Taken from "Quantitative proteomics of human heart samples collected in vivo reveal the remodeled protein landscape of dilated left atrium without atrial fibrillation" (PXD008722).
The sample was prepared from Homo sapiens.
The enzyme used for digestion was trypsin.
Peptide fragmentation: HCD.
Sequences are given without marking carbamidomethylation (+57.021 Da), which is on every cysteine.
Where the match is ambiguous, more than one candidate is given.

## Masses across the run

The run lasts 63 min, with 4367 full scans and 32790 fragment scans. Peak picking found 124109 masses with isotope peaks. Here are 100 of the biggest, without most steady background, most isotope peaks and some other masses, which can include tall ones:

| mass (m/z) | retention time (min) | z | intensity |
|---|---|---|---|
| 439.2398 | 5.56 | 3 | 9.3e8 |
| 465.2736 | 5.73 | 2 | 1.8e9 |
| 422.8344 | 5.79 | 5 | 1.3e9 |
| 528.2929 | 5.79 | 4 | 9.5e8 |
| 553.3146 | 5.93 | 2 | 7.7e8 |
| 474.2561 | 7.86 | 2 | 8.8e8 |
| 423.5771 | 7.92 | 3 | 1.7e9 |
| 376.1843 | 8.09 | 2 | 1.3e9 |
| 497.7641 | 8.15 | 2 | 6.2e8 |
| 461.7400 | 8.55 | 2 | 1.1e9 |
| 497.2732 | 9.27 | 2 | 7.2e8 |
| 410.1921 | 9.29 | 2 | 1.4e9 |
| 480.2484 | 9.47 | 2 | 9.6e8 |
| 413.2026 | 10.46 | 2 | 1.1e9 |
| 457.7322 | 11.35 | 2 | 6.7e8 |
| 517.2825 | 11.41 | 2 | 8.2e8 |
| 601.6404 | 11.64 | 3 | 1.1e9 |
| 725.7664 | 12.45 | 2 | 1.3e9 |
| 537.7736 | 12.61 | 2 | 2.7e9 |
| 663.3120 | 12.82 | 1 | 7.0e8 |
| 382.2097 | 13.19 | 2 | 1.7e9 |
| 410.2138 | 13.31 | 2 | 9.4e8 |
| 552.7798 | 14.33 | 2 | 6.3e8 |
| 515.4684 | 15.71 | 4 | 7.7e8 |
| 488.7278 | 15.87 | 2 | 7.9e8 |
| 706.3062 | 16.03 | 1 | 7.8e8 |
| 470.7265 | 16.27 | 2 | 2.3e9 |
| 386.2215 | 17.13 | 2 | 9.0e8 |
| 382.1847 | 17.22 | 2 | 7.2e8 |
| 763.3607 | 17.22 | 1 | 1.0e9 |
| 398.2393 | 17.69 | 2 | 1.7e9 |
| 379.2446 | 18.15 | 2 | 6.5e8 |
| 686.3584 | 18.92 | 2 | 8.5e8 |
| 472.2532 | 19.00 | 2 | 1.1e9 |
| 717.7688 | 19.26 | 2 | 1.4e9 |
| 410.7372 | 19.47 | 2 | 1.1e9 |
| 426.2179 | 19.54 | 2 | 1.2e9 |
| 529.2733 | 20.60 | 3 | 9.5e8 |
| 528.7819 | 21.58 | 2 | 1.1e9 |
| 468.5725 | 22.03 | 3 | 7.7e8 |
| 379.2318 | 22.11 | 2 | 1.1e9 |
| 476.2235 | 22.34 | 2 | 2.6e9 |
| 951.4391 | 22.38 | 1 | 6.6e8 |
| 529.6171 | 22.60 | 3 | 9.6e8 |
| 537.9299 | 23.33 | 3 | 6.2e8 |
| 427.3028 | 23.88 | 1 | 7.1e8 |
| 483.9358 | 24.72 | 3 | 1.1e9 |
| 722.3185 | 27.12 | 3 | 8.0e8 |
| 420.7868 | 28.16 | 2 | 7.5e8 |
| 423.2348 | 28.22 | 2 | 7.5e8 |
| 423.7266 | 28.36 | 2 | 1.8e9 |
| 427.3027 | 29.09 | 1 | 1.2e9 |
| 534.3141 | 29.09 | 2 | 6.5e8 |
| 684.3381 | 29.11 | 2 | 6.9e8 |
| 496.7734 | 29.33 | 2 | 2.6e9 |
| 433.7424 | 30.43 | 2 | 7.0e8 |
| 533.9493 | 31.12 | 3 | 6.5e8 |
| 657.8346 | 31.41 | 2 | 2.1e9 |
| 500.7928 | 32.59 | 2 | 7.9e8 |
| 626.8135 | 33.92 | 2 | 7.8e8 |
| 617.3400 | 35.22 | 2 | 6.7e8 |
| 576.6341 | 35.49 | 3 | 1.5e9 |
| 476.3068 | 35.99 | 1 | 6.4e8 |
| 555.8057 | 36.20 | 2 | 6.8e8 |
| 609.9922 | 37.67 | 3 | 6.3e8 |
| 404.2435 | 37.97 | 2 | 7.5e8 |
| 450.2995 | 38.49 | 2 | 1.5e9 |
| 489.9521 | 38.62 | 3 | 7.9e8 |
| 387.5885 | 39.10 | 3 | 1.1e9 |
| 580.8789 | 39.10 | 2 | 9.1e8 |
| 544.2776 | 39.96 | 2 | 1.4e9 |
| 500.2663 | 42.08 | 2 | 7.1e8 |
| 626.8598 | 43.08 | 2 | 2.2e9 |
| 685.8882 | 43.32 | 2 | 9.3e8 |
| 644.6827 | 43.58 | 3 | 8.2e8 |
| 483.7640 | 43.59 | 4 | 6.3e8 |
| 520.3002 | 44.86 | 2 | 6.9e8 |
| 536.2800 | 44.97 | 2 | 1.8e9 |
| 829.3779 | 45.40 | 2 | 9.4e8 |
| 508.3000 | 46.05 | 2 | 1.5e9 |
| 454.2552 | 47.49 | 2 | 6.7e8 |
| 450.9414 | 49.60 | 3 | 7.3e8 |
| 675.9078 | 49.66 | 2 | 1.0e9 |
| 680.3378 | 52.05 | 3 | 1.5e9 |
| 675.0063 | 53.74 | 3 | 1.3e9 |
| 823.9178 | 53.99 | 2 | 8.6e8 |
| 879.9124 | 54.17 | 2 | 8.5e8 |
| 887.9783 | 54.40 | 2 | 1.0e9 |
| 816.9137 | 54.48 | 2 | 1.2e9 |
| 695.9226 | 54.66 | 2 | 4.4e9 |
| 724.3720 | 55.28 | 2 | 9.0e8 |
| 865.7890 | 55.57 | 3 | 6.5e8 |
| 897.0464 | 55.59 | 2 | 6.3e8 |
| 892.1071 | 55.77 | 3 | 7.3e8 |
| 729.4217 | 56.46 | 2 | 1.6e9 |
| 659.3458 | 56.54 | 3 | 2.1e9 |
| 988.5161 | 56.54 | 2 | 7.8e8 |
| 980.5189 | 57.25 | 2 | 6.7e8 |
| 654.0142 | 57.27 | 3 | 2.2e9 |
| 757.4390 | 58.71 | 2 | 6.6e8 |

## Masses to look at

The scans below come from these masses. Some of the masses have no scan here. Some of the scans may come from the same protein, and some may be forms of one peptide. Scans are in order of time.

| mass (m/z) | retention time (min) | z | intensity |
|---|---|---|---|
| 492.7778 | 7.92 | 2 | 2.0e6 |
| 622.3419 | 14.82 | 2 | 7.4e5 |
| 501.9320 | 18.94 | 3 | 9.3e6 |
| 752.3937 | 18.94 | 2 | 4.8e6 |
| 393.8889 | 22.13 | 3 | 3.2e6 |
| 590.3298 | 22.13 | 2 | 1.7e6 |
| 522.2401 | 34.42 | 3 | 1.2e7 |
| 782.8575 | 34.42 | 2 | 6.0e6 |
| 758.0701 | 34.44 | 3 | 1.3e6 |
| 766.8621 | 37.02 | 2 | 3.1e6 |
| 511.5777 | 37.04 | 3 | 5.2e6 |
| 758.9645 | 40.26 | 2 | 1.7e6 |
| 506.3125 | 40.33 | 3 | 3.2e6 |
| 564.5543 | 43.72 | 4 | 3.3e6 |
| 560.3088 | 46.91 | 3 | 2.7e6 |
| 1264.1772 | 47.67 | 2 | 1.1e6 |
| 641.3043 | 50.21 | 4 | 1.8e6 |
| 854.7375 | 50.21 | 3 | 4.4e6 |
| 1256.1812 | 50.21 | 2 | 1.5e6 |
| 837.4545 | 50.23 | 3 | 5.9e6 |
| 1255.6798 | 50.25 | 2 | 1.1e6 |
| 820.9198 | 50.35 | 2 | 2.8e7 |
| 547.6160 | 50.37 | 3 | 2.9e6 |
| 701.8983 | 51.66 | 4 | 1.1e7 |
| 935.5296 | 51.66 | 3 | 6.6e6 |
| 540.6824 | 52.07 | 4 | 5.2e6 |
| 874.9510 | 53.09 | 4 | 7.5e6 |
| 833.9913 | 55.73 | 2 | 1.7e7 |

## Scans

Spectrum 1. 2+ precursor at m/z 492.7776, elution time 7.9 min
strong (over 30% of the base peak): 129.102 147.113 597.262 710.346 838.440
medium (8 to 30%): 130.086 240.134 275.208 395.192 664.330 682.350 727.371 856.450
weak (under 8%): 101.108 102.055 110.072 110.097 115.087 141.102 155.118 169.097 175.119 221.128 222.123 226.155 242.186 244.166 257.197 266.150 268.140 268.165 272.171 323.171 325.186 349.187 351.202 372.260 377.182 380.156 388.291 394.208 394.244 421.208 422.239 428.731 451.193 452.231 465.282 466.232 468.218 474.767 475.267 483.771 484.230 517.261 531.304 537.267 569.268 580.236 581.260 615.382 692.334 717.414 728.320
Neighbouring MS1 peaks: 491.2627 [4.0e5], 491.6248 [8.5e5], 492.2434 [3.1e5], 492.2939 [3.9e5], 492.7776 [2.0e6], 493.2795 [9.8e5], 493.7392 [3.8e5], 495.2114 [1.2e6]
Call: [-17.0265]-QREAELKK
Certainty: 0.99
Ions assigned: {"101.108": "imm(K)", "102.055": "imm(E)", "129.102": "y1-18", "130.086": "y1-17", "147.113": "y1", "242.186": "internal-LK", "257.197": "y2-18", "268.140": "b2", "275.208": "y2", "380.156": "b3-17", "388.291": "y3", "451.193": "b4-17", "468.218": "b4", "483.771": "p-18^2+", "569.268": "a5", "580.236": "b5-17", "597.262": "b5", "682.350": "a6", "692.334": "b6-18", "710.346": "b6", "717.414": "y6", "838.440": "b7"}

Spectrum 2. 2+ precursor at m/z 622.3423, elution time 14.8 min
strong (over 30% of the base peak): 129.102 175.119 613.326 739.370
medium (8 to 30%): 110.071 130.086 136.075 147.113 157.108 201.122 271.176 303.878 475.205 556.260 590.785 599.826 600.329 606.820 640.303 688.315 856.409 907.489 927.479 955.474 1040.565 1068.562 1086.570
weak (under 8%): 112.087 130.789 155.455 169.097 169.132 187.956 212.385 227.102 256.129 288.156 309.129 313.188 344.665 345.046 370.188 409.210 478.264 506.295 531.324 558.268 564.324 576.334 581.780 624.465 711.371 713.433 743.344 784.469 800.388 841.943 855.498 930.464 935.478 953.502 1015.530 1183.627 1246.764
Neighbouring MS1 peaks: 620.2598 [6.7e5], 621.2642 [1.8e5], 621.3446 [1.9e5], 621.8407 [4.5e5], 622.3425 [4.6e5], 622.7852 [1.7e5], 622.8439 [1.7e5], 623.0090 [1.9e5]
Call: RACAAGTPAVIR isolated at M+1
Certainty: 0.99
Ions assigned: {"112.087": "imm(R-17)", "157.108": "y1-18", "175.119": "y1", "256.129": "internal-GTP", "271.176": "y2-17", "344.665": "b7^2+", "613.326": "p-17^2+", "688.315": "b7", "713.433": "y7", "784.469": "y8", "855.498": "y9", "856.409": "b9", "927.479": "a10", "955.474": "b10", "1015.530": "y10", "1040.565": "a11", "1068.562": "b11", "1086.570": "y11"}

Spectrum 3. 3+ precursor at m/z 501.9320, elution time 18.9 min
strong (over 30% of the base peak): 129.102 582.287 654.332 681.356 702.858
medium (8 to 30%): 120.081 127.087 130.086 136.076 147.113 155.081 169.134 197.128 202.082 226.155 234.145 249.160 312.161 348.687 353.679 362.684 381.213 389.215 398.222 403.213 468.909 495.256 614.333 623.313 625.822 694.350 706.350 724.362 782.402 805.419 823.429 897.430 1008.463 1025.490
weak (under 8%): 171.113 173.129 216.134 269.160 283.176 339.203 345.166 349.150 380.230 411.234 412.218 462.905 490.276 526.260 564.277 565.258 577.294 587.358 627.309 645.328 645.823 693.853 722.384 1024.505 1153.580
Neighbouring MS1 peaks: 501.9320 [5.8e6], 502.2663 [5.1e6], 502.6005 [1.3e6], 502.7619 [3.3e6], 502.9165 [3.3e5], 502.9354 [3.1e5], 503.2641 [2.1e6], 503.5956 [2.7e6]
Call: VPGPKQDTVSNFSK
Certainty: 0.99
Ions assigned: {"120.081": "imm(F)", "127.087": "internal-PG-28", "129.102": "y1-18", "130.086": "y1-17", "147.113": "y1", "155.081": "internal-PG", "169.134": "a2", "197.128": "b2", "202.082": "internal-SN", "216.134": "y2-18", "226.155": "a3", "234.145": "y2", "283.176": "internal-GPK", "349.150": "internal-SNF", "380.230": "internal-PGPK", "381.213": "y3", "403.213": "b8-18^2+", "411.234": "internal-GPKQ", "412.218": "b8^2+", "468.909": "y13^3+", "495.256": "y4", "564.277": "y5-18", "565.258": "y5-17", "577.294": "y10^2+", "582.287": "y5", "623.313": "internal-PGPKQD", "625.822": "y11^2+", "627.309": "b12-17^2+", "645.328": "y12-18^2+", "645.823": "y12-17^2+", "654.332": "y12^2+", "681.356": "y6", "693.853": "y13-18^2+", "694.350": "y13-17^2+", "702.858": "y13^2+", "722.384": "b7", "782.402": "y7", "805.419": "b8-18", "823.429": "b8", "897.430": "y8", "1008.463": "y9-17", "1025.490": "y9", "1153.580": "y10"}

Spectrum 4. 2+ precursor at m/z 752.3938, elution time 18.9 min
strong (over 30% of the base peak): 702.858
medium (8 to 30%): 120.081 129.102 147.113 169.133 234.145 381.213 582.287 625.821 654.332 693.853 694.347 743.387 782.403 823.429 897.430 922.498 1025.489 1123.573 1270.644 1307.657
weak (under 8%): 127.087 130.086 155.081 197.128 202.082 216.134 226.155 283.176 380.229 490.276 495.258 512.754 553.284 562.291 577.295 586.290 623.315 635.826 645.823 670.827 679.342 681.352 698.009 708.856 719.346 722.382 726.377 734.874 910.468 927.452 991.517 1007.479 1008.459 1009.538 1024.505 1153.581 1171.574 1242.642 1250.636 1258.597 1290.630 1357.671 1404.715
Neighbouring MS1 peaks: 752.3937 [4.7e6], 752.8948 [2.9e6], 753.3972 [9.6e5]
Same neutral mass as scan 3, at another charge and at about the same time. Recurring here: scan 3's y7, y8, y9, y10, y10^2+, y11^2+, y12^2+ and y13^2+.
Call: VPGPKQDTVSNFSK
Certainty: 0.99
Ions assigned: {"120.081": "imm(F)", "127.087": "internal-PG-28", "129.102": "y1-18", "130.086": "y1-17", "147.113": "y1", "155.081": "internal-PG", "169.133": "a2", "197.128": "b2", "202.082": "internal-SN", "216.134": "y2-18", "226.155": "a3", "234.145": "y2", "283.176": "internal-GPK", "380.229": "internal-PGPK", "381.213": "y3", "495.258": "y4", "553.284": "b11-18^2+", "562.291": "b11^2+", "577.295": "y10^2+", "582.287": "y5", "623.315": "internal-PGPKQD", "625.821": "y11^2+", "635.826": "b12^2+", "645.823": "y12-17^2+", "654.332": "y12^2+", "670.827": "b13-17^2+", "679.342": "b13^2+", "681.352": "y6", "693.853": "y13-18^2+", "694.347": "y13-17^2+", "702.858": "y13^2+", "722.382": "b7", "743.387": "p-18^2+", "782.403": "y7", "823.429": "b8", "897.430": "y8", "922.498": "b9", "991.517": "b10-18", "1007.479": "y9-18", "1008.459": "y9-17", "1009.538": "b10", "1025.489": "y9", "1123.573": "b11", "1153.581": "y10", "1242.642": "a12", "1250.636": "y11", "1270.644": "b12", "1290.630": "y12-17", "1307.657": "y12", "1357.671": "b13", "1404.715": "y13"}

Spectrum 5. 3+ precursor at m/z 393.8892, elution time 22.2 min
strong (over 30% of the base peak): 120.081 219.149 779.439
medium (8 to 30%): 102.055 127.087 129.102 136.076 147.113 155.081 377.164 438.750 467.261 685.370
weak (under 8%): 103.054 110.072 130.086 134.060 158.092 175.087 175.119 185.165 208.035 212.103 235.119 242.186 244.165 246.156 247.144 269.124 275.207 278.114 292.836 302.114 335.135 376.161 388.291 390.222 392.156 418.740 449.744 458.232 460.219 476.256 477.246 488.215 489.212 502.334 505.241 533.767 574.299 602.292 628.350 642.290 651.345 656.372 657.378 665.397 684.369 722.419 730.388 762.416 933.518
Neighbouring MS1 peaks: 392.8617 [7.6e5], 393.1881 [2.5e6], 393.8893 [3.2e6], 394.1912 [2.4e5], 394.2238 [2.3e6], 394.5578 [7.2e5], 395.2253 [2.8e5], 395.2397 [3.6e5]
Call: FVGPGGYNLKK
Certainty: 0.99
Ions assigned: {"120.081": "imm(F)", "127.087": "internal-GP-28", "129.102": "y1-18", "130.086": "y1-17", "136.076": "imm(Y)", "147.113": "y1", "155.081": "internal-GP", "212.103": "internal-GPG", "219.149": "a2", "242.186": "internal-LK", "247.144": "b2", "269.124": "internal-GPGG", "275.207": "y2", "278.114": "internal-YN", "292.836": "y8^3+", "335.135": "internal-GYN", "388.291": "y3", "390.222": "y7^2+", "392.156": "internal-GGYN", "438.750": "y8^2+", "467.261": "y9^2+", "489.212": "internal-PGGYN", "502.334": "y4", "602.292": "internal-PGGYNL", "665.397": "y5", "722.419": "y6", "762.416": "y7-17", "779.439": "y7", "933.518": "y9"}

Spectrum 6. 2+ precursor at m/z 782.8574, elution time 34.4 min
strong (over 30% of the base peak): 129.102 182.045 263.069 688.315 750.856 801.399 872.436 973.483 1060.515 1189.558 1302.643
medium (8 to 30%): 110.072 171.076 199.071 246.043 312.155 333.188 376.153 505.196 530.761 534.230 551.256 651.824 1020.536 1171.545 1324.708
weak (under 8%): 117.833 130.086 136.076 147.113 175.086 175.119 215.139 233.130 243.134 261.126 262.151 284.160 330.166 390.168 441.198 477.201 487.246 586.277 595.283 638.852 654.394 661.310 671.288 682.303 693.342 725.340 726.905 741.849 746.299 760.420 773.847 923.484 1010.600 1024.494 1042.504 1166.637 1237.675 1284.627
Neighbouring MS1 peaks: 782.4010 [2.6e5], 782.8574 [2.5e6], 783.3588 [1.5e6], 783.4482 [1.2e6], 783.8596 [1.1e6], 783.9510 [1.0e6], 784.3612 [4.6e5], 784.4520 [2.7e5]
Call: DM[+15.9949]LESTAIHW[+31.9898]ASR
Certainty: 0.90
Ions assigned: {"110.072": "imm(H)", "175.119": "y1", "199.071": "b2-64", "215.139": "internal-LE-28", "233.130": "internal-M[+15.9949]L-28", "243.134": "internal-LE", "261.126": "internal-M[+15.9949]L", "262.151": "y2", "263.069": "b2", "312.155": "b3-64", "330.166": "internal-LES", "333.188": "y3", "376.153": "b3", "390.168": "internal-M[+15.9949]LE", "441.198": "b4-64", "477.201": "a4", "487.246": "y8^2+", "505.196": "b4", "530.761": "y9^2+", "534.230": "y4-17", "551.256": "y4", "586.277": "y10-18^2+", "595.283": "y10^2+", "651.824": "y11^2+", "671.288": "y5-17", "688.315": "y5", "693.342": "y12-64^2+", "725.340": "y12^2+", "746.299": "b7-18", "750.856": "p-64^2+", "773.847": "p-18^2+", "801.399": "y6", "872.436": "y7", "973.483": "y8", "1042.504": "y9-18", "1060.515": "y9", "1171.545": "y10-18", "1189.558": "y10", "1284.627": "y11-18", "1302.643": "y11"}

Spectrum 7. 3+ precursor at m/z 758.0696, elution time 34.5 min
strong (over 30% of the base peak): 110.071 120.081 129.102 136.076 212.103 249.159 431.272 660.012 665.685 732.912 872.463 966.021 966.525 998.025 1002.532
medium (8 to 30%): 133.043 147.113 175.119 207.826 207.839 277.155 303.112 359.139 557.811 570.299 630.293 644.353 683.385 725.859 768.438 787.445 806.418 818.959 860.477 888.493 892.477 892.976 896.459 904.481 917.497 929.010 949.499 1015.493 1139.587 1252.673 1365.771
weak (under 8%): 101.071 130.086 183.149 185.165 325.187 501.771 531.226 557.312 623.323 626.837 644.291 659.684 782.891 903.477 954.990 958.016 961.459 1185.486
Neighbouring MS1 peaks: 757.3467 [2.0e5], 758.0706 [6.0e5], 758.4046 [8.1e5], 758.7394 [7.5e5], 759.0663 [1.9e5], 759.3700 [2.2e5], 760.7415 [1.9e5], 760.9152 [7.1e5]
Call: LYPNM[+15.9949]TAVLLHNTQLDQRK isolated at M+1
Certainty: 0.99
Ions assigned: {"101.071": "imm(Q)", "110.071": "imm(H)", "129.102": "y1-18", "130.086": "y1-17", "136.076": "imm(Y)", "147.113": "y1", "212.103": "internal-PN", "249.159": "a2", "277.155": "b2", "359.139": "internal-PNM[+15.9949]", "431.272": "y3", "501.771": "y8^2+", "531.226": "internal-PNM[+15.9949]TA", "570.299": "y9^2+", "626.837": "y10^2+", "630.293": "internal-PNM[+15.9949]TAV", "665.685": "y17^3+", "683.385": "y11^2+", "732.912": "y12^2+", "768.438": "y13^2+", "787.445": "y6", "818.959": "y14^2+", "860.477": "y15-64^2+", "888.493": "y7", "892.477": "y15^2+", "892.976": "y15^2+ iso1", "917.497": "y16-64^2+", "949.499": "y16^2+", "966.021": "y17-64^2+", "966.525": "y17-64^2+ iso1", "998.025": "y17^2+", "1002.532": "y8", "1139.587": "y9", "1252.673": "y10", "1365.771": "y11"}

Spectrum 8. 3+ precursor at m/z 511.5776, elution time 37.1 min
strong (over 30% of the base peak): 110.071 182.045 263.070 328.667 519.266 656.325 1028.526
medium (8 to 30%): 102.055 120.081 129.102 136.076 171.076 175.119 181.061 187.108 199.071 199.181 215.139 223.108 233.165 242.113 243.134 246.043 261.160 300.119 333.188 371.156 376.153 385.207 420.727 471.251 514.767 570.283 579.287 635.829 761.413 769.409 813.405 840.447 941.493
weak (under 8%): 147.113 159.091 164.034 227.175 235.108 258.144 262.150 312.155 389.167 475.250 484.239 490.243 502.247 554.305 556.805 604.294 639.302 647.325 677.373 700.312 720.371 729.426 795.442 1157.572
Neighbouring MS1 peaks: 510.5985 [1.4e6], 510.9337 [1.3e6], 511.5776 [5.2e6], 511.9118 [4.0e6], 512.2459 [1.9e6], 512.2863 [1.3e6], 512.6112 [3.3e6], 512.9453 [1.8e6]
Against scan 6, this peptide measures about 31.99 Da lighter. Shared peaks include scan 6's b2, b3, y1, y2 and y3. Shifted by that mass: scan 6's y4 to 519.266, y5 to 656.325, y6 to 769.409, y7 to 840.447, y8 to 941.493.
Call: DM[+15.9949]LESTAIHWASR
Certainty: 0.99
Ions assigned: {"102.055": "imm(E)", "110.071": "imm(H)", "159.091": "imm(W)", "175.119": "y1", "199.071": "b2-64", "215.139": "internal-LE-28", "243.134": "internal-LE", "262.150": "y2", "263.070": "b2", "312.155": "b3-64", "328.667": "y5^2+", "333.188": "y3", "376.153": "b3", "385.207": "y6^2+", "389.167": "internal-ESTA", "420.727": "y7^2+", "471.251": "y8^2+", "490.243": "p-64^3+", "514.767": "y9^2+", "519.266": "y4", "570.283": "y10-18^2+", "579.287": "y10^2+", "635.829": "y11^2+", "639.302": "y5-17", "656.325": "y5", "700.312": "b7-64", "769.409": "y6", "840.447": "y7", "941.493": "y8", "1028.526": "y9", "1157.572": "y10"}

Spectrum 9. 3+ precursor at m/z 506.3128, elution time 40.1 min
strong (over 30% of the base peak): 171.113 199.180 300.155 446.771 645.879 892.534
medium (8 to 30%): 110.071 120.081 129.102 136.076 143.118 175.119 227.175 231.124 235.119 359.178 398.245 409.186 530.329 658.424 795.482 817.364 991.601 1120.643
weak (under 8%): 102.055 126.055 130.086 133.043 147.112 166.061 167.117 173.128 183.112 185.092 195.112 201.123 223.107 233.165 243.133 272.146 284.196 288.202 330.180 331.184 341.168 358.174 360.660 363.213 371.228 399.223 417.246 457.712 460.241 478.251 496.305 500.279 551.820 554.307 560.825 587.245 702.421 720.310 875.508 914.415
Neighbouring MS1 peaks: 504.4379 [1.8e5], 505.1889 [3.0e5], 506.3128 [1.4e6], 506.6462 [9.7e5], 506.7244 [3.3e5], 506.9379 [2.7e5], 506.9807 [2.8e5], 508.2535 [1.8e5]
Call: LIGIEVPHKLLER
Certainty: 0.99
Ions assigned: {"102.055": "imm(E)", "110.071": "imm(H)", "143.118": "internal-IG-28", "171.113": "internal-IG", "175.119": "y1", "199.180": "a2", "227.175": "b2", "235.119": "internal-PH", "243.133": "internal-IE", "284.196": "b3", "300.155": "internal-GIE", "363.213": "internal-PHK", "398.245": "y6^2+", "399.223": "internal-GIEV", "417.246": "y3", "446.771": "y7^2+", "496.305": "y8^2+", "530.329": "y4", "551.820": "y9-18^2+", "560.825": "y9^2+", "645.879": "y11^2+", "658.424": "y5", "702.421": "y12^2+", "795.482": "y6", "875.508": "y7-17", "892.534": "y7", "991.601": "y8", "1120.643": "y9"}

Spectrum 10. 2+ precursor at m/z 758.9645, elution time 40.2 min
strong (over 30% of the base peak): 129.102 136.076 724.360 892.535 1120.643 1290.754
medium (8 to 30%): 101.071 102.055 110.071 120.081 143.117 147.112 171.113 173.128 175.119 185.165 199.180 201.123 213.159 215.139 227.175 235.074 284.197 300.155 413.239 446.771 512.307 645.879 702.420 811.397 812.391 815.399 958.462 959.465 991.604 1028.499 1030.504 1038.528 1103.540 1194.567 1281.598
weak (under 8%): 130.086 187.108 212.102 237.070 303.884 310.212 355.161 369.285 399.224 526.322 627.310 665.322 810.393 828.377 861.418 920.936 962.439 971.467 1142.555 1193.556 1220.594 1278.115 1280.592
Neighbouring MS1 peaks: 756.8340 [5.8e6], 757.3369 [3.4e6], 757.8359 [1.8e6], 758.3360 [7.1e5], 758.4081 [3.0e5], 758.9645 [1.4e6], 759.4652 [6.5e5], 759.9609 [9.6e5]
The same neutral mass as scan 9, at another charge and at about the same time. The peaks in common include that scan's b3, y1, y7, y7^2+, y8, y9, y11^2+ and y12^2+.
Call: LIGIEVPHKLLER
Certainty: 0.99
Ions assigned: {"102.055": "imm(E)", "110.071": "imm(H)", "175.119": "y1", "199.180": "a2", "227.175": "b2", "284.197": "b3", "300.155": "internal-GIE", "399.224": "internal-GIEV", "413.239": "internal-IGIE", "446.771": "y7^2+", "526.322": "b5", "645.879": "y11^2+", "702.420": "y12^2+", "892.535": "y7", "991.604": "y8", "1120.643": "y9", "1290.754": "y11"}

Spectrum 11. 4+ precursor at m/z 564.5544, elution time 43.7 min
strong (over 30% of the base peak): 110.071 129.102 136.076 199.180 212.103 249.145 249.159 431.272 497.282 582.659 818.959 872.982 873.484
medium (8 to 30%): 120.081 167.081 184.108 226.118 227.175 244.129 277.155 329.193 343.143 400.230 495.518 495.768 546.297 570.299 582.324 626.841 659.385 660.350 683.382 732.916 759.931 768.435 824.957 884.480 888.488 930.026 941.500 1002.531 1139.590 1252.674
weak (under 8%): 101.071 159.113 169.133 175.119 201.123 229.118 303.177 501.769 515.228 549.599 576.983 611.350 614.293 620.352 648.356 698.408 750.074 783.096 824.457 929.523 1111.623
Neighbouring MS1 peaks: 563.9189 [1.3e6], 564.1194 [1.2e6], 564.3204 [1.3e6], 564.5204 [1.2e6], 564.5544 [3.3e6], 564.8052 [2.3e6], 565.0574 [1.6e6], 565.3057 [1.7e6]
Call: LYPNMTAVLLHNTQLDQRK
Certainty: 0.99
Ions assigned: {"101.071": "imm(Q)", "110.071": "imm(H)", "129.102": "y1-18", "136.076": "imm(Y)", "184.108": "internal-PN-28", "199.180": "internal-LL-28", "201.123": "internal-LD-28", "212.103": "internal-PN", "227.175": "internal-LL", "229.118": "internal-LD", "249.159": "a2", "277.155": "b2", "343.143": "internal-PNM", "431.272": "y3", "495.518": "y17^4+", "495.768": "y17^4+ iso1", "501.769": "y8^2+", "515.228": "internal-PNMTA", "546.297": "y4", "570.299": "y9^2+", "614.293": "internal-PNMTAV", "626.841": "y10^2+", "659.385": "y5", "660.350": "y17^3+", "683.382": "y11^2+", "732.916": "y12^2+", "768.435": "y13^2+", "818.959": "y14^2+", "884.480": "y15^2+", "888.488": "y7", "941.500": "y16^2+", "1002.531": "y8", "1139.590": "y9", "1252.674": "y10"}

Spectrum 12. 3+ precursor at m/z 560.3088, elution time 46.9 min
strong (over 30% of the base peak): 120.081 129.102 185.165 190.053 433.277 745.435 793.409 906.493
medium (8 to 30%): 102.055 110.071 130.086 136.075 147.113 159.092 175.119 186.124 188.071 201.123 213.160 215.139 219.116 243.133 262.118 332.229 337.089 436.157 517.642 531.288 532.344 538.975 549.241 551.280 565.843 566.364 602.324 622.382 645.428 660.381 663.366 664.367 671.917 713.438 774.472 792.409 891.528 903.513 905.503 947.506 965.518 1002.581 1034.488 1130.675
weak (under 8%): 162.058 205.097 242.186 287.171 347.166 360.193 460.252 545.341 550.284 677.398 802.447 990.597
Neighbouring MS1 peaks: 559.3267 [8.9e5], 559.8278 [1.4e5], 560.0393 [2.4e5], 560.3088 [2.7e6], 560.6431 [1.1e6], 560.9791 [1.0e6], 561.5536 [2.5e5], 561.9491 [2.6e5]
Call: [+42.0106]-M[+15.9949]M[+15.9949]VLKVEELVTGKK
Certainty: 0.99
Ions assigned: {"102.055": "imm(E)", "129.102": "y1-18", "130.086": "y1-17", "147.113": "y1", "162.058": "a1", "190.053": "b1", "287.171": "internal-TGK", "332.229": "y3", "337.089": "b2", "360.193": "internal-M[+15.9949]VL", "433.277": "y4", "436.157": "b3", "532.344": "y5", "538.975": "p-64^3+", "549.241": "b4", "565.843": "y10^2+", "622.382": "y11^2+", "645.428": "y6", "671.917": "y12^2+", "713.438": "y13-64^2+", "745.435": "y13^2+", "774.472": "y7", "903.513": "y8", "1002.581": "y9", "1034.488": "b8", "1130.675": "y10"}
Apparently also in the isolation window: RVIQYFASIAAIGDR, charge 3, m/z 560.65; its peaks: y1 175.119, y3 347.166, y4 460.252, y5 531.288, y6 602.324, b5 660.381, b8 965.518

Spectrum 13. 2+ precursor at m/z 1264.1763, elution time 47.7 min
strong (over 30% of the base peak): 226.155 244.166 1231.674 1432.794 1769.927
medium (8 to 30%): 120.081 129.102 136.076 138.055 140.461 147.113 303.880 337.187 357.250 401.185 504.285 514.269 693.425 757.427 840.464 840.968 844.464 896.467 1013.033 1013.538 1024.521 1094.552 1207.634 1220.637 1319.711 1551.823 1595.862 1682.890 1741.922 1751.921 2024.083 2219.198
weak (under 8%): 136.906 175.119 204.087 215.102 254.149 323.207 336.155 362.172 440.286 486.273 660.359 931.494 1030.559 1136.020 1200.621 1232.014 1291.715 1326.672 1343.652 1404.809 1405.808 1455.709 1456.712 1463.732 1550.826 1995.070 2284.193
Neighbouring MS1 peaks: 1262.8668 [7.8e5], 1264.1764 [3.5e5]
Call: TAYLQYRQPVVIYSSPGVM[+15.9949]LPK isolated at M+1
Certainty: 0.98
Ions assigned: {"129.102": "y1-18", "136.076": "imm(Y)", "147.113": "y1", "226.155": "y2-18", "244.166": "y2", "254.149": "internal-PGV", "336.155": "b3", "357.250": "y3", "401.185": "internal-PGVM[+15.9949]", "440.286": "y4-64", "486.273": "y4-18", "504.285": "y4", "514.269": "internal-PGVM[+15.9949]L", "660.359": "b11^2+", "693.425": "y7-64", "757.427": "y7", "844.464": "y8", "896.467": "b7", "931.494": "y9", "1024.521": "b8", "1030.559": "y18-18^2+", "1094.552": "y10", "1207.634": "y11", "1220.637": "b10", "1231.674": "p-64^2+", "1291.715": "a11", "1319.711": "b11", "1432.794": "b12", "1595.862": "b13", "1682.890": "b14", "1741.922": "a15", "1751.921": "b15-18", "1769.927": "b15", "2219.198": "b20-64"}

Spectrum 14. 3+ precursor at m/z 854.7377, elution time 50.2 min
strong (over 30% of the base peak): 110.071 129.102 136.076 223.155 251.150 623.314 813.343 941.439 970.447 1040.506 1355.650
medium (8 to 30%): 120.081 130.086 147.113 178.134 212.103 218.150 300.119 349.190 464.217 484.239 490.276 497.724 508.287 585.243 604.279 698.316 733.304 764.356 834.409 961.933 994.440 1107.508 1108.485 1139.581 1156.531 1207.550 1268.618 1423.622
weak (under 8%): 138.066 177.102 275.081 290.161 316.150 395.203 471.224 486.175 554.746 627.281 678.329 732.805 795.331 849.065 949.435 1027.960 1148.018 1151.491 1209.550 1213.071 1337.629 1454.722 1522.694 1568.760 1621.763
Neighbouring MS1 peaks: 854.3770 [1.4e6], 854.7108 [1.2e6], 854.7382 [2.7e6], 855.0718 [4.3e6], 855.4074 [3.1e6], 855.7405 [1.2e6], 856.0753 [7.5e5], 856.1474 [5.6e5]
Call: HIGSIDPNCNVSEVVKDAYDMAK
Certainty: 0.99
Ions assigned: {"110.071": "imm(H)", "129.102": "y1-18", "130.086": "y1-17", "136.076": "imm(Y)", "147.113": "y1", "212.103": "internal-PN", "218.150": "y2", "223.155": "a2", "251.150": "b2", "275.081": "internal-NC", "290.161": "b3-18", "316.150": "internal-SID", "349.190": "y3", "395.203": "b4", "464.217": "y4", "471.224": "y8^2+", "486.175": "internal-PNCN", "490.276": "b5-18", "497.724": "b9^2+", "508.287": "b5", "554.746": "b10^2+", "585.243": "internal-PNCNV", "604.279": "b11^2+", "623.314": "b6", "627.281": "y5", "678.329": "y12^2+", "698.316": "y6", "795.331": "y7-18", "813.343": "y7", "834.409": "b8", "849.065": "p-17^3+", "941.439": "y8", "961.933": "y17-17^2+", "970.447": "y17^2+", "994.440": "b9", "1027.960": "y18^2+", "1040.506": "y9", "1107.508": "b20^2+", "1108.485": "b10", "1139.581": "y10", "1148.018": "y21-17^2+", "1156.531": "y21^2+", "1207.550": "b11", "1213.071": "y22^2+", "1268.618": "y11", "1337.629": "y12-18", "1355.650": "y12", "1423.622": "b13", "1454.722": "y13", "1522.694": "b14", "1568.760": "y14", "1621.763": "b15"}

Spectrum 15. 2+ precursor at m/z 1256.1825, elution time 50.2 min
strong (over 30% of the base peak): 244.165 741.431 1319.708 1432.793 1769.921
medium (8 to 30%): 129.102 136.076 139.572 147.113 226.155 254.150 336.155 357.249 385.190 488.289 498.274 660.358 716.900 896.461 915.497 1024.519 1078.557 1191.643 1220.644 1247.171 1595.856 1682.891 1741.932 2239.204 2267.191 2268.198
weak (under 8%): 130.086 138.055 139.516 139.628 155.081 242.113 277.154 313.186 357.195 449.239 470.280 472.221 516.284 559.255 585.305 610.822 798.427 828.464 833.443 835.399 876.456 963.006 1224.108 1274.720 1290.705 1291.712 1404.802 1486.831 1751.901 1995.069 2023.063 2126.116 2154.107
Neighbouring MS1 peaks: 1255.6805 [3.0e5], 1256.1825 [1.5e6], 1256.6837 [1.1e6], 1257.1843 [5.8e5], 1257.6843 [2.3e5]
Call: TAYLQYRQPVVIYSSPGVMLPK isolated at M+1
Certainty: 0.99
Ions assigned: {"129.102": "y1-18", "130.086": "y1-17", "136.076": "imm(Y)", "147.113": "y1", "155.081": "b2-18", "226.155": "y2-18", "242.113": "internal-SPG", "244.165": "y2", "254.150": "internal-PGV", "277.154": "internal-YL", "336.155": "b3", "357.249": "y3", "385.190": "internal-PGVM", "449.239": "b4", "470.280": "y4-18", "488.289": "y4", "498.274": "internal-PGVML", "660.358": "b11^2+", "716.900": "b12^2+", "741.431": "y7", "798.427": "b13^2+", "828.464": "y8", "876.456": "b15-18^2+", "896.461": "b7", "915.497": "y9", "1024.519": "b8", "1078.557": "y10", "1191.643": "y11", "1220.644": "b10", "1247.171": "p-17^2+", "1290.705": "y12", "1291.712": "a11", "1319.708": "b11", "1404.802": "a12", "1432.793": "b12", "1486.831": "y14", "1595.856": "b13", "1682.891": "b14", "1741.932": "a15", "1751.901": "b15-18", "1769.921": "b15", "1995.069": "a18", "2023.063": "b18", "2126.116": "a19", "2154.107": "b19", "2239.204": "a20", "2267.191": "b20", "2268.198": "b20 iso1"}

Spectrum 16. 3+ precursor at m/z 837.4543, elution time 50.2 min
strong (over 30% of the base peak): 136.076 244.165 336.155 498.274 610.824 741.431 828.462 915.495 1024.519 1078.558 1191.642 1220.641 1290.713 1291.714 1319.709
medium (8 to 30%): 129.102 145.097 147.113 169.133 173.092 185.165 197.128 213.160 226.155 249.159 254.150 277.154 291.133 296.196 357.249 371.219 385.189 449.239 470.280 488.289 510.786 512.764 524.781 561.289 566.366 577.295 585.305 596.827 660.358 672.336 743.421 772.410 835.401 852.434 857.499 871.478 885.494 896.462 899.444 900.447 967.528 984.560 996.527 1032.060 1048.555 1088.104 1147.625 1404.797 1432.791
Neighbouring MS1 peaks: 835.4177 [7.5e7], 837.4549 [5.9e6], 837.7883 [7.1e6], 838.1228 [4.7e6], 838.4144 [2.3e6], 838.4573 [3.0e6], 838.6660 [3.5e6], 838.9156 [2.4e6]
Call: TAYLQYRQPVVIYSSPGVMLPK
Certainty: 0.99
Ions assigned: {"129.102": "y1-18", "136.076": "imm(Y)", "145.097": "a2", "147.113": "y1", "169.133": "internal-PV-28", "173.092": "b2", "185.165": "internal-VI-28", "197.128": "internal-PV", "213.160": "internal-VI", "226.155": "y2-18", "244.165": "y2", "249.159": "internal-YL-28", "254.150": "internal-PGV", "277.154": "internal-YL", "296.196": "internal-PVV", "336.155": "b3", "357.249": "y3", "371.219": "y7^2+", "385.189": "internal-PGVM", "449.239": "b4", "470.280": "y4-18", "488.289": "y4", "498.274": "internal-PGVML", "512.764": "b8^2+", "561.289": "b9^2+", "577.295": "b5", "610.824": "b10^2+", "660.358": "b11^2+", "741.431": "y7", "828.462": "y8", "896.462": "b7", "915.495": "y9", "967.528": "y17^2+", "996.527": "a8", "1024.519": "b8", "1078.558": "y10", "1088.104": "y19^2+", "1191.642": "y11", "1220.641": "b10", "1290.713": "y12", "1291.714": "a11", "1319.709": "b11", "1404.797": "a12", "1432.791": "b12"}

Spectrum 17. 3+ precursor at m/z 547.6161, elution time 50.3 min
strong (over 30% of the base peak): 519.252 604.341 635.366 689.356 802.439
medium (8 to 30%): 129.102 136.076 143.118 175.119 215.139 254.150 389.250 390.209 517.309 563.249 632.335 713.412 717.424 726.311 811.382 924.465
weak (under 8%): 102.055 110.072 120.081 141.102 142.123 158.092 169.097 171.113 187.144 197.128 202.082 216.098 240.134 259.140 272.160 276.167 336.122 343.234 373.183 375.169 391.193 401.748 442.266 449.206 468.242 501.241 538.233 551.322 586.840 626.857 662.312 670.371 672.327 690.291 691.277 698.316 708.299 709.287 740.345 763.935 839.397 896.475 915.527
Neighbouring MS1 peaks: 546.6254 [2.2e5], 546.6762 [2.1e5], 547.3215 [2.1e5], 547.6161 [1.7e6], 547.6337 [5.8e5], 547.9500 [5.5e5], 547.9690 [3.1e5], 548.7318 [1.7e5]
Call: STM[+15.9949]INYLLGLENTR
Certainty: 0.99
Ions assigned: {"102.055": "imm(E)", "136.076": "imm(Y)", "143.118": "internal-LG-28", "158.092": "y1-17", "171.113": "internal-LG", "175.119": "y1", "216.098": "internal-NT", "259.140": "y2-17", "276.167": "y2", "336.122": "b3", "373.183": "y3-17", "375.169": "internal-M[+15.9949]IN", "390.209": "y3", "449.206": "b4", "501.241": "y4-18", "519.252": "y4", "538.233": "internal-M[+15.9949]INY", "563.249": "b5", "632.335": "y5", "662.312": "b6-64", "672.327": "y6-17", "689.356": "y6", "698.316": "a6", "708.299": "b6-18", "709.287": "b6-17", "726.311": "b6", "802.439": "y7", "839.397": "b7", "915.527": "y8"}

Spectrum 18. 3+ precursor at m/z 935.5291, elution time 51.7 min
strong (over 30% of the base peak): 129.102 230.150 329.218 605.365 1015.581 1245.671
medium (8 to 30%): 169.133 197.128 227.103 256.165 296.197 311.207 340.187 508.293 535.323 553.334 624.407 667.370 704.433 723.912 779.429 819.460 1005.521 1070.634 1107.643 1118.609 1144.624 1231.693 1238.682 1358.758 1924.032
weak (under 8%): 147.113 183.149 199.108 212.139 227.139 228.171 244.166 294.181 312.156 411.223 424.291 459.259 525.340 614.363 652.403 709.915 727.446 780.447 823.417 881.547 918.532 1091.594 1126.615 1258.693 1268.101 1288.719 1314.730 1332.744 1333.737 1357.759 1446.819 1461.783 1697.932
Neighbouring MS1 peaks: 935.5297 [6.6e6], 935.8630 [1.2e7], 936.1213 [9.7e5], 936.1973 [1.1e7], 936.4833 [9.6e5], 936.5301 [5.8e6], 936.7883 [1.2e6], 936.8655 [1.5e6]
Call: TKVPVVKEPEPEIITEPVDVPTFLK
Certainty: 0.99
Ions assigned: {"129.102": "y1-18", "147.113": "y1", "169.133": "internal-VP-28", "197.128": "internal-VP", "199.108": "internal-PT", "212.139": "b2-18", "227.103": "internal-EP", "228.171": "internal-KV", "230.150": "b2", "294.181": "y5-18^2+", "296.197": "internal-VPV", "311.207": "b3-18", "312.156": "internal-PVD", "329.218": "b3", "340.187": "internal-PEI", "411.223": "internal-PVDV", "424.291": "internal-KVPV", "459.259": "internal-PTFL", "508.293": "y9^2+", "525.340": "b5", "553.334": "internal-PVVKE", "605.365": "y5", "624.407": "b6", "667.370": "b12^2+", "704.433": "y6", "723.912": "b13^2+", "780.447": "b14^2+", "819.460": "y7", "881.547": "b8", "918.532": "y8", "1015.581": "y9", "1091.594": "b20-18^2+", "1107.643": "b10", "1126.615": "y10-18", "1144.624": "y10", "1238.682": "y22^2+", "1245.671": "y11", "1333.737": "b12", "1358.758": "y12", "1446.819": "b13", "1697.932": "y15", "1924.032": "y17"}

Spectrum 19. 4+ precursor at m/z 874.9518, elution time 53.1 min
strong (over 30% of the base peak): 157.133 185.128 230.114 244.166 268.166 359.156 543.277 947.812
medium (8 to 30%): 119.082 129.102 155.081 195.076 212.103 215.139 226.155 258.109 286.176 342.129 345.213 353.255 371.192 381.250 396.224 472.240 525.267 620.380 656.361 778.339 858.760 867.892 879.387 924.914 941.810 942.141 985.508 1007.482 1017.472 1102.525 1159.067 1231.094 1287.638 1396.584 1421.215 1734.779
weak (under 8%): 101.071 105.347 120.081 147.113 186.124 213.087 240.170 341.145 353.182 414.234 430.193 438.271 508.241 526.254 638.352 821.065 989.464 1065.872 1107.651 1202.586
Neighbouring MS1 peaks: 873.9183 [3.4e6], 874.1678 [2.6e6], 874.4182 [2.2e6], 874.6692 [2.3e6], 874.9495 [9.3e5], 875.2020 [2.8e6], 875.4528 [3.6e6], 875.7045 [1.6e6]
Call: AITQELPGLLGSLGLGKNPGALNCDKTGCSETPK
Certainty: 0.99
Ions assigned: {"101.071": "imm(Q)", "129.102": "y1-18", "147.113": "y1", "155.081": "internal-PG", "157.133": "a2", "185.128": "b2", "186.124": "internal-GK", "212.103": "internal-NP", "215.139": "internal-IT", "226.155": "y2-18", "230.114": "internal-TQ", "244.166": "y2", "258.109": "internal-QE", "268.166": "b3-18", "286.176": "b3", "341.145": "internal-TQE-18", "345.213": "y3", "353.182": "internal-QEL-18", "359.156": "internal-TQE", "371.192": "internal-QEL", "381.250": "internal-LPGL", "396.224": "b4-18", "414.234": "b4", "438.271": "internal-PGLLG", "472.240": "internal-ITQE", "525.267": "b5-18", "526.254": "b5-17", "543.277": "b5", "638.352": "b6-18", "656.361": "b6", "778.339": "y7", "821.065": "y24^3+", "858.760": "y25^3+", "867.892": "y16^2+", "879.387": "y8", "924.914": "y17^2+", "947.812": "y28^3+", "985.508": "y29^3+", "989.464": "y9-18", "1007.482": "y9", "1017.472": "y19^2+", "1102.525": "y21^2+", "1159.067": "y22^2+", "1202.586": "y23^2+", "1231.094": "y24^2+", "1287.638": "y25^2+", "1396.584": "y12", "1421.215": "y28^2+", "1734.779": "y16"}

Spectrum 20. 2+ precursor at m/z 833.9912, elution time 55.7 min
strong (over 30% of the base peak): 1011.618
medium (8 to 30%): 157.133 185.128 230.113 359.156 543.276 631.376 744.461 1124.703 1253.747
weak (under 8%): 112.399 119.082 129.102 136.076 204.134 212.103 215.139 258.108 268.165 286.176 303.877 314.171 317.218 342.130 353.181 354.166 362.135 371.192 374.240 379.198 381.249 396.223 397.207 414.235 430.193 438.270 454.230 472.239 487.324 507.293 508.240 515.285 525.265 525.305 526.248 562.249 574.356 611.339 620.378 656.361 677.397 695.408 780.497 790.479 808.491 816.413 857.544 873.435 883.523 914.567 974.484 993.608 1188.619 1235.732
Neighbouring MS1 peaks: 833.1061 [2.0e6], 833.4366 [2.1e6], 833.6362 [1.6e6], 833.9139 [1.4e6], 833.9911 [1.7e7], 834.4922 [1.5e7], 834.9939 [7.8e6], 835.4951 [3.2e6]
Relative to scan 19, the neutral mass is about 1829.81 Da lighter. Shared peaks include scan 19's b2, b3, b4, b5 and b6.
Call: AITQELPGLLGSLGLGK
Certainty: 0.99
Ions assigned: {"129.102": "y1-18", "157.133": "a2", "185.128": "b2", "204.134": "y2", "212.103": "internal-TQ-18", "215.139": "internal-IT", "230.113": "internal-TQ", "258.108": "internal-QE", "268.165": "b3-18", "286.176": "b3", "317.218": "y3", "353.181": "internal-QEL-18", "359.156": "internal-TQE", "371.192": "internal-QEL", "374.240": "y4", "381.249": "internal-LPGL", "396.223": "b4-18", "397.207": "b4-17", "414.235": "b4", "438.270": "internal-PGLLG", "472.239": "internal-ITQE", "487.324": "y5", "515.285": "a5", "525.265": "b5-18", "525.305": "internal-PGLLGS", "526.248": "b5-17", "543.276": "b5", "574.356": "y6", "631.376": "y7", "656.361": "b6", "744.461": "y8", "857.544": "y9", "914.567": "y10", "993.608": "y11-18", "1011.618": "y11", "1124.703": "y12", "1235.732": "y13-18", "1253.747": "y13"}

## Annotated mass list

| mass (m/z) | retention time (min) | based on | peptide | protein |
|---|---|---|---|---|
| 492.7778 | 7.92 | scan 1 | [-17.0265]-QREAELKK | ANKRD1 |
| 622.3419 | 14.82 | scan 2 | RACAAGTPAVIR isolated at M+1 | HCFC1 |
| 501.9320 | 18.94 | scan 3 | VPGPKQDTVSNFSK | CRAT |
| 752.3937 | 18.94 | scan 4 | VPGPKQDTVSNFSK | CRAT |
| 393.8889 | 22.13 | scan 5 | FVGPGGYNLKK | PNPT1 |
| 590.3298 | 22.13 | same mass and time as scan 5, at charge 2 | FVGPGGYNLKK | PNPT1 |
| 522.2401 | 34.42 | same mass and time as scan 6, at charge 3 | DM[+15.9949]LESTAIHW[+31.9898]ASR | ANKRD1 |
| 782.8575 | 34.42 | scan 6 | DM[+15.9949]LESTAIHW[+31.9898]ASR | ANKRD1 |
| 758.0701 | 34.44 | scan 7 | LYPNM[+15.9949]TAVLLHNTQLDQRK isolated at M+1 | PNPT1 |
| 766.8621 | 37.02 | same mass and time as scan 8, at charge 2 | DM[+15.9949]LESTAIHWASR | ANKRD1 |
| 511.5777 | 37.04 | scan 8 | DM[+15.9949]LESTAIHWASR | ANKRD1 |
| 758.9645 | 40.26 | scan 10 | LIGIEVPHKLLER | SRL |
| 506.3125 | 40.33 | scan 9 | LIGIEVPHKLLER | SRL |
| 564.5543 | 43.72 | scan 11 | LYPNMTAVLLHNTQLDQRK | PNPT1 |
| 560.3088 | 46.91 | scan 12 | [+42.0106]-M[+15.9949]M[+15.9949]VLKVEELVTGKK | ANKRD1 |
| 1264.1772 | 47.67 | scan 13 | TAYLQYRQPVVIYSSPGVM[+15.9949]LPK isolated at M+1 | CRAT |
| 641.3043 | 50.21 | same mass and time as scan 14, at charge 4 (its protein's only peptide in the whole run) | HIGSIDPNCNVSEVVKDAYDMAK | PDK2 (rests on one peptide) |
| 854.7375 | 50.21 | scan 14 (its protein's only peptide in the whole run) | HIGSIDPNCNVSEVVKDAYDMAK | PDK2 (rests on one peptide) |
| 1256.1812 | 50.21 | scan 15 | TAYLQYRQPVVIYSSPGVMLPK isolated at M+1 | CRAT |
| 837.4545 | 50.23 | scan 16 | TAYLQYRQPVVIYSSPGVMLPK | CRAT |
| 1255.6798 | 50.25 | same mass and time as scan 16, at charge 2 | TAYLQYRQPVVIYSSPGVMLPK | CRAT |
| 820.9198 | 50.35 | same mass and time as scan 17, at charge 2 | STM[+15.9949]INYLLGLENTR | SRL |
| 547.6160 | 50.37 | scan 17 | STM[+15.9949]INYLLGLENTR | SRL |
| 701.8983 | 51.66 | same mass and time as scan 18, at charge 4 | TKVPVVKEPEPEIITEPVDVPTFLK | ANKRD1 |
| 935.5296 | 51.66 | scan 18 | TKVPVVKEPEPEIITEPVDVPTFLK | ANKRD1 |
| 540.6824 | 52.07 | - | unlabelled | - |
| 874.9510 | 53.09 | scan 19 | AITQELPGLLGSLGLGKNPGALNCDKTGCSETPK | SRL |
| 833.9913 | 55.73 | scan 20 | AITQELPGLLGSLGLGK | SRL |

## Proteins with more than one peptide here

- Scans 1, 6, 8, 12 and 18: 4 peptides of Ankyrin repeat domain-containing protein 1 (ANKRD1, Q15327). These scans cover residues 1-14, 65-72, 102-126 and 183-195 of its 319 residues.
- Scans 3, 4, 13, 15 and 16: 2 peptides of Carnitine O-acetyltransferase (CRAT, P43155). These scans cover residues 105-126 and 182-195 of its 626 residues.
- Scans 5, 7 and 11: 2 peptides of Polyribonucleotide nucleotidyltransferase 1, mitochondrial (PNPT1, Q8TCS8). These scans cover residues 620-630 and 698-716 of its 783 residues.
- Scans 9, 10, 17, 19 and 20: 4 peptides of Sarcalumenin (SRL, Q86TD4). These scans cover residues 107-120, 173-185 and 434-467 of its 473 residues.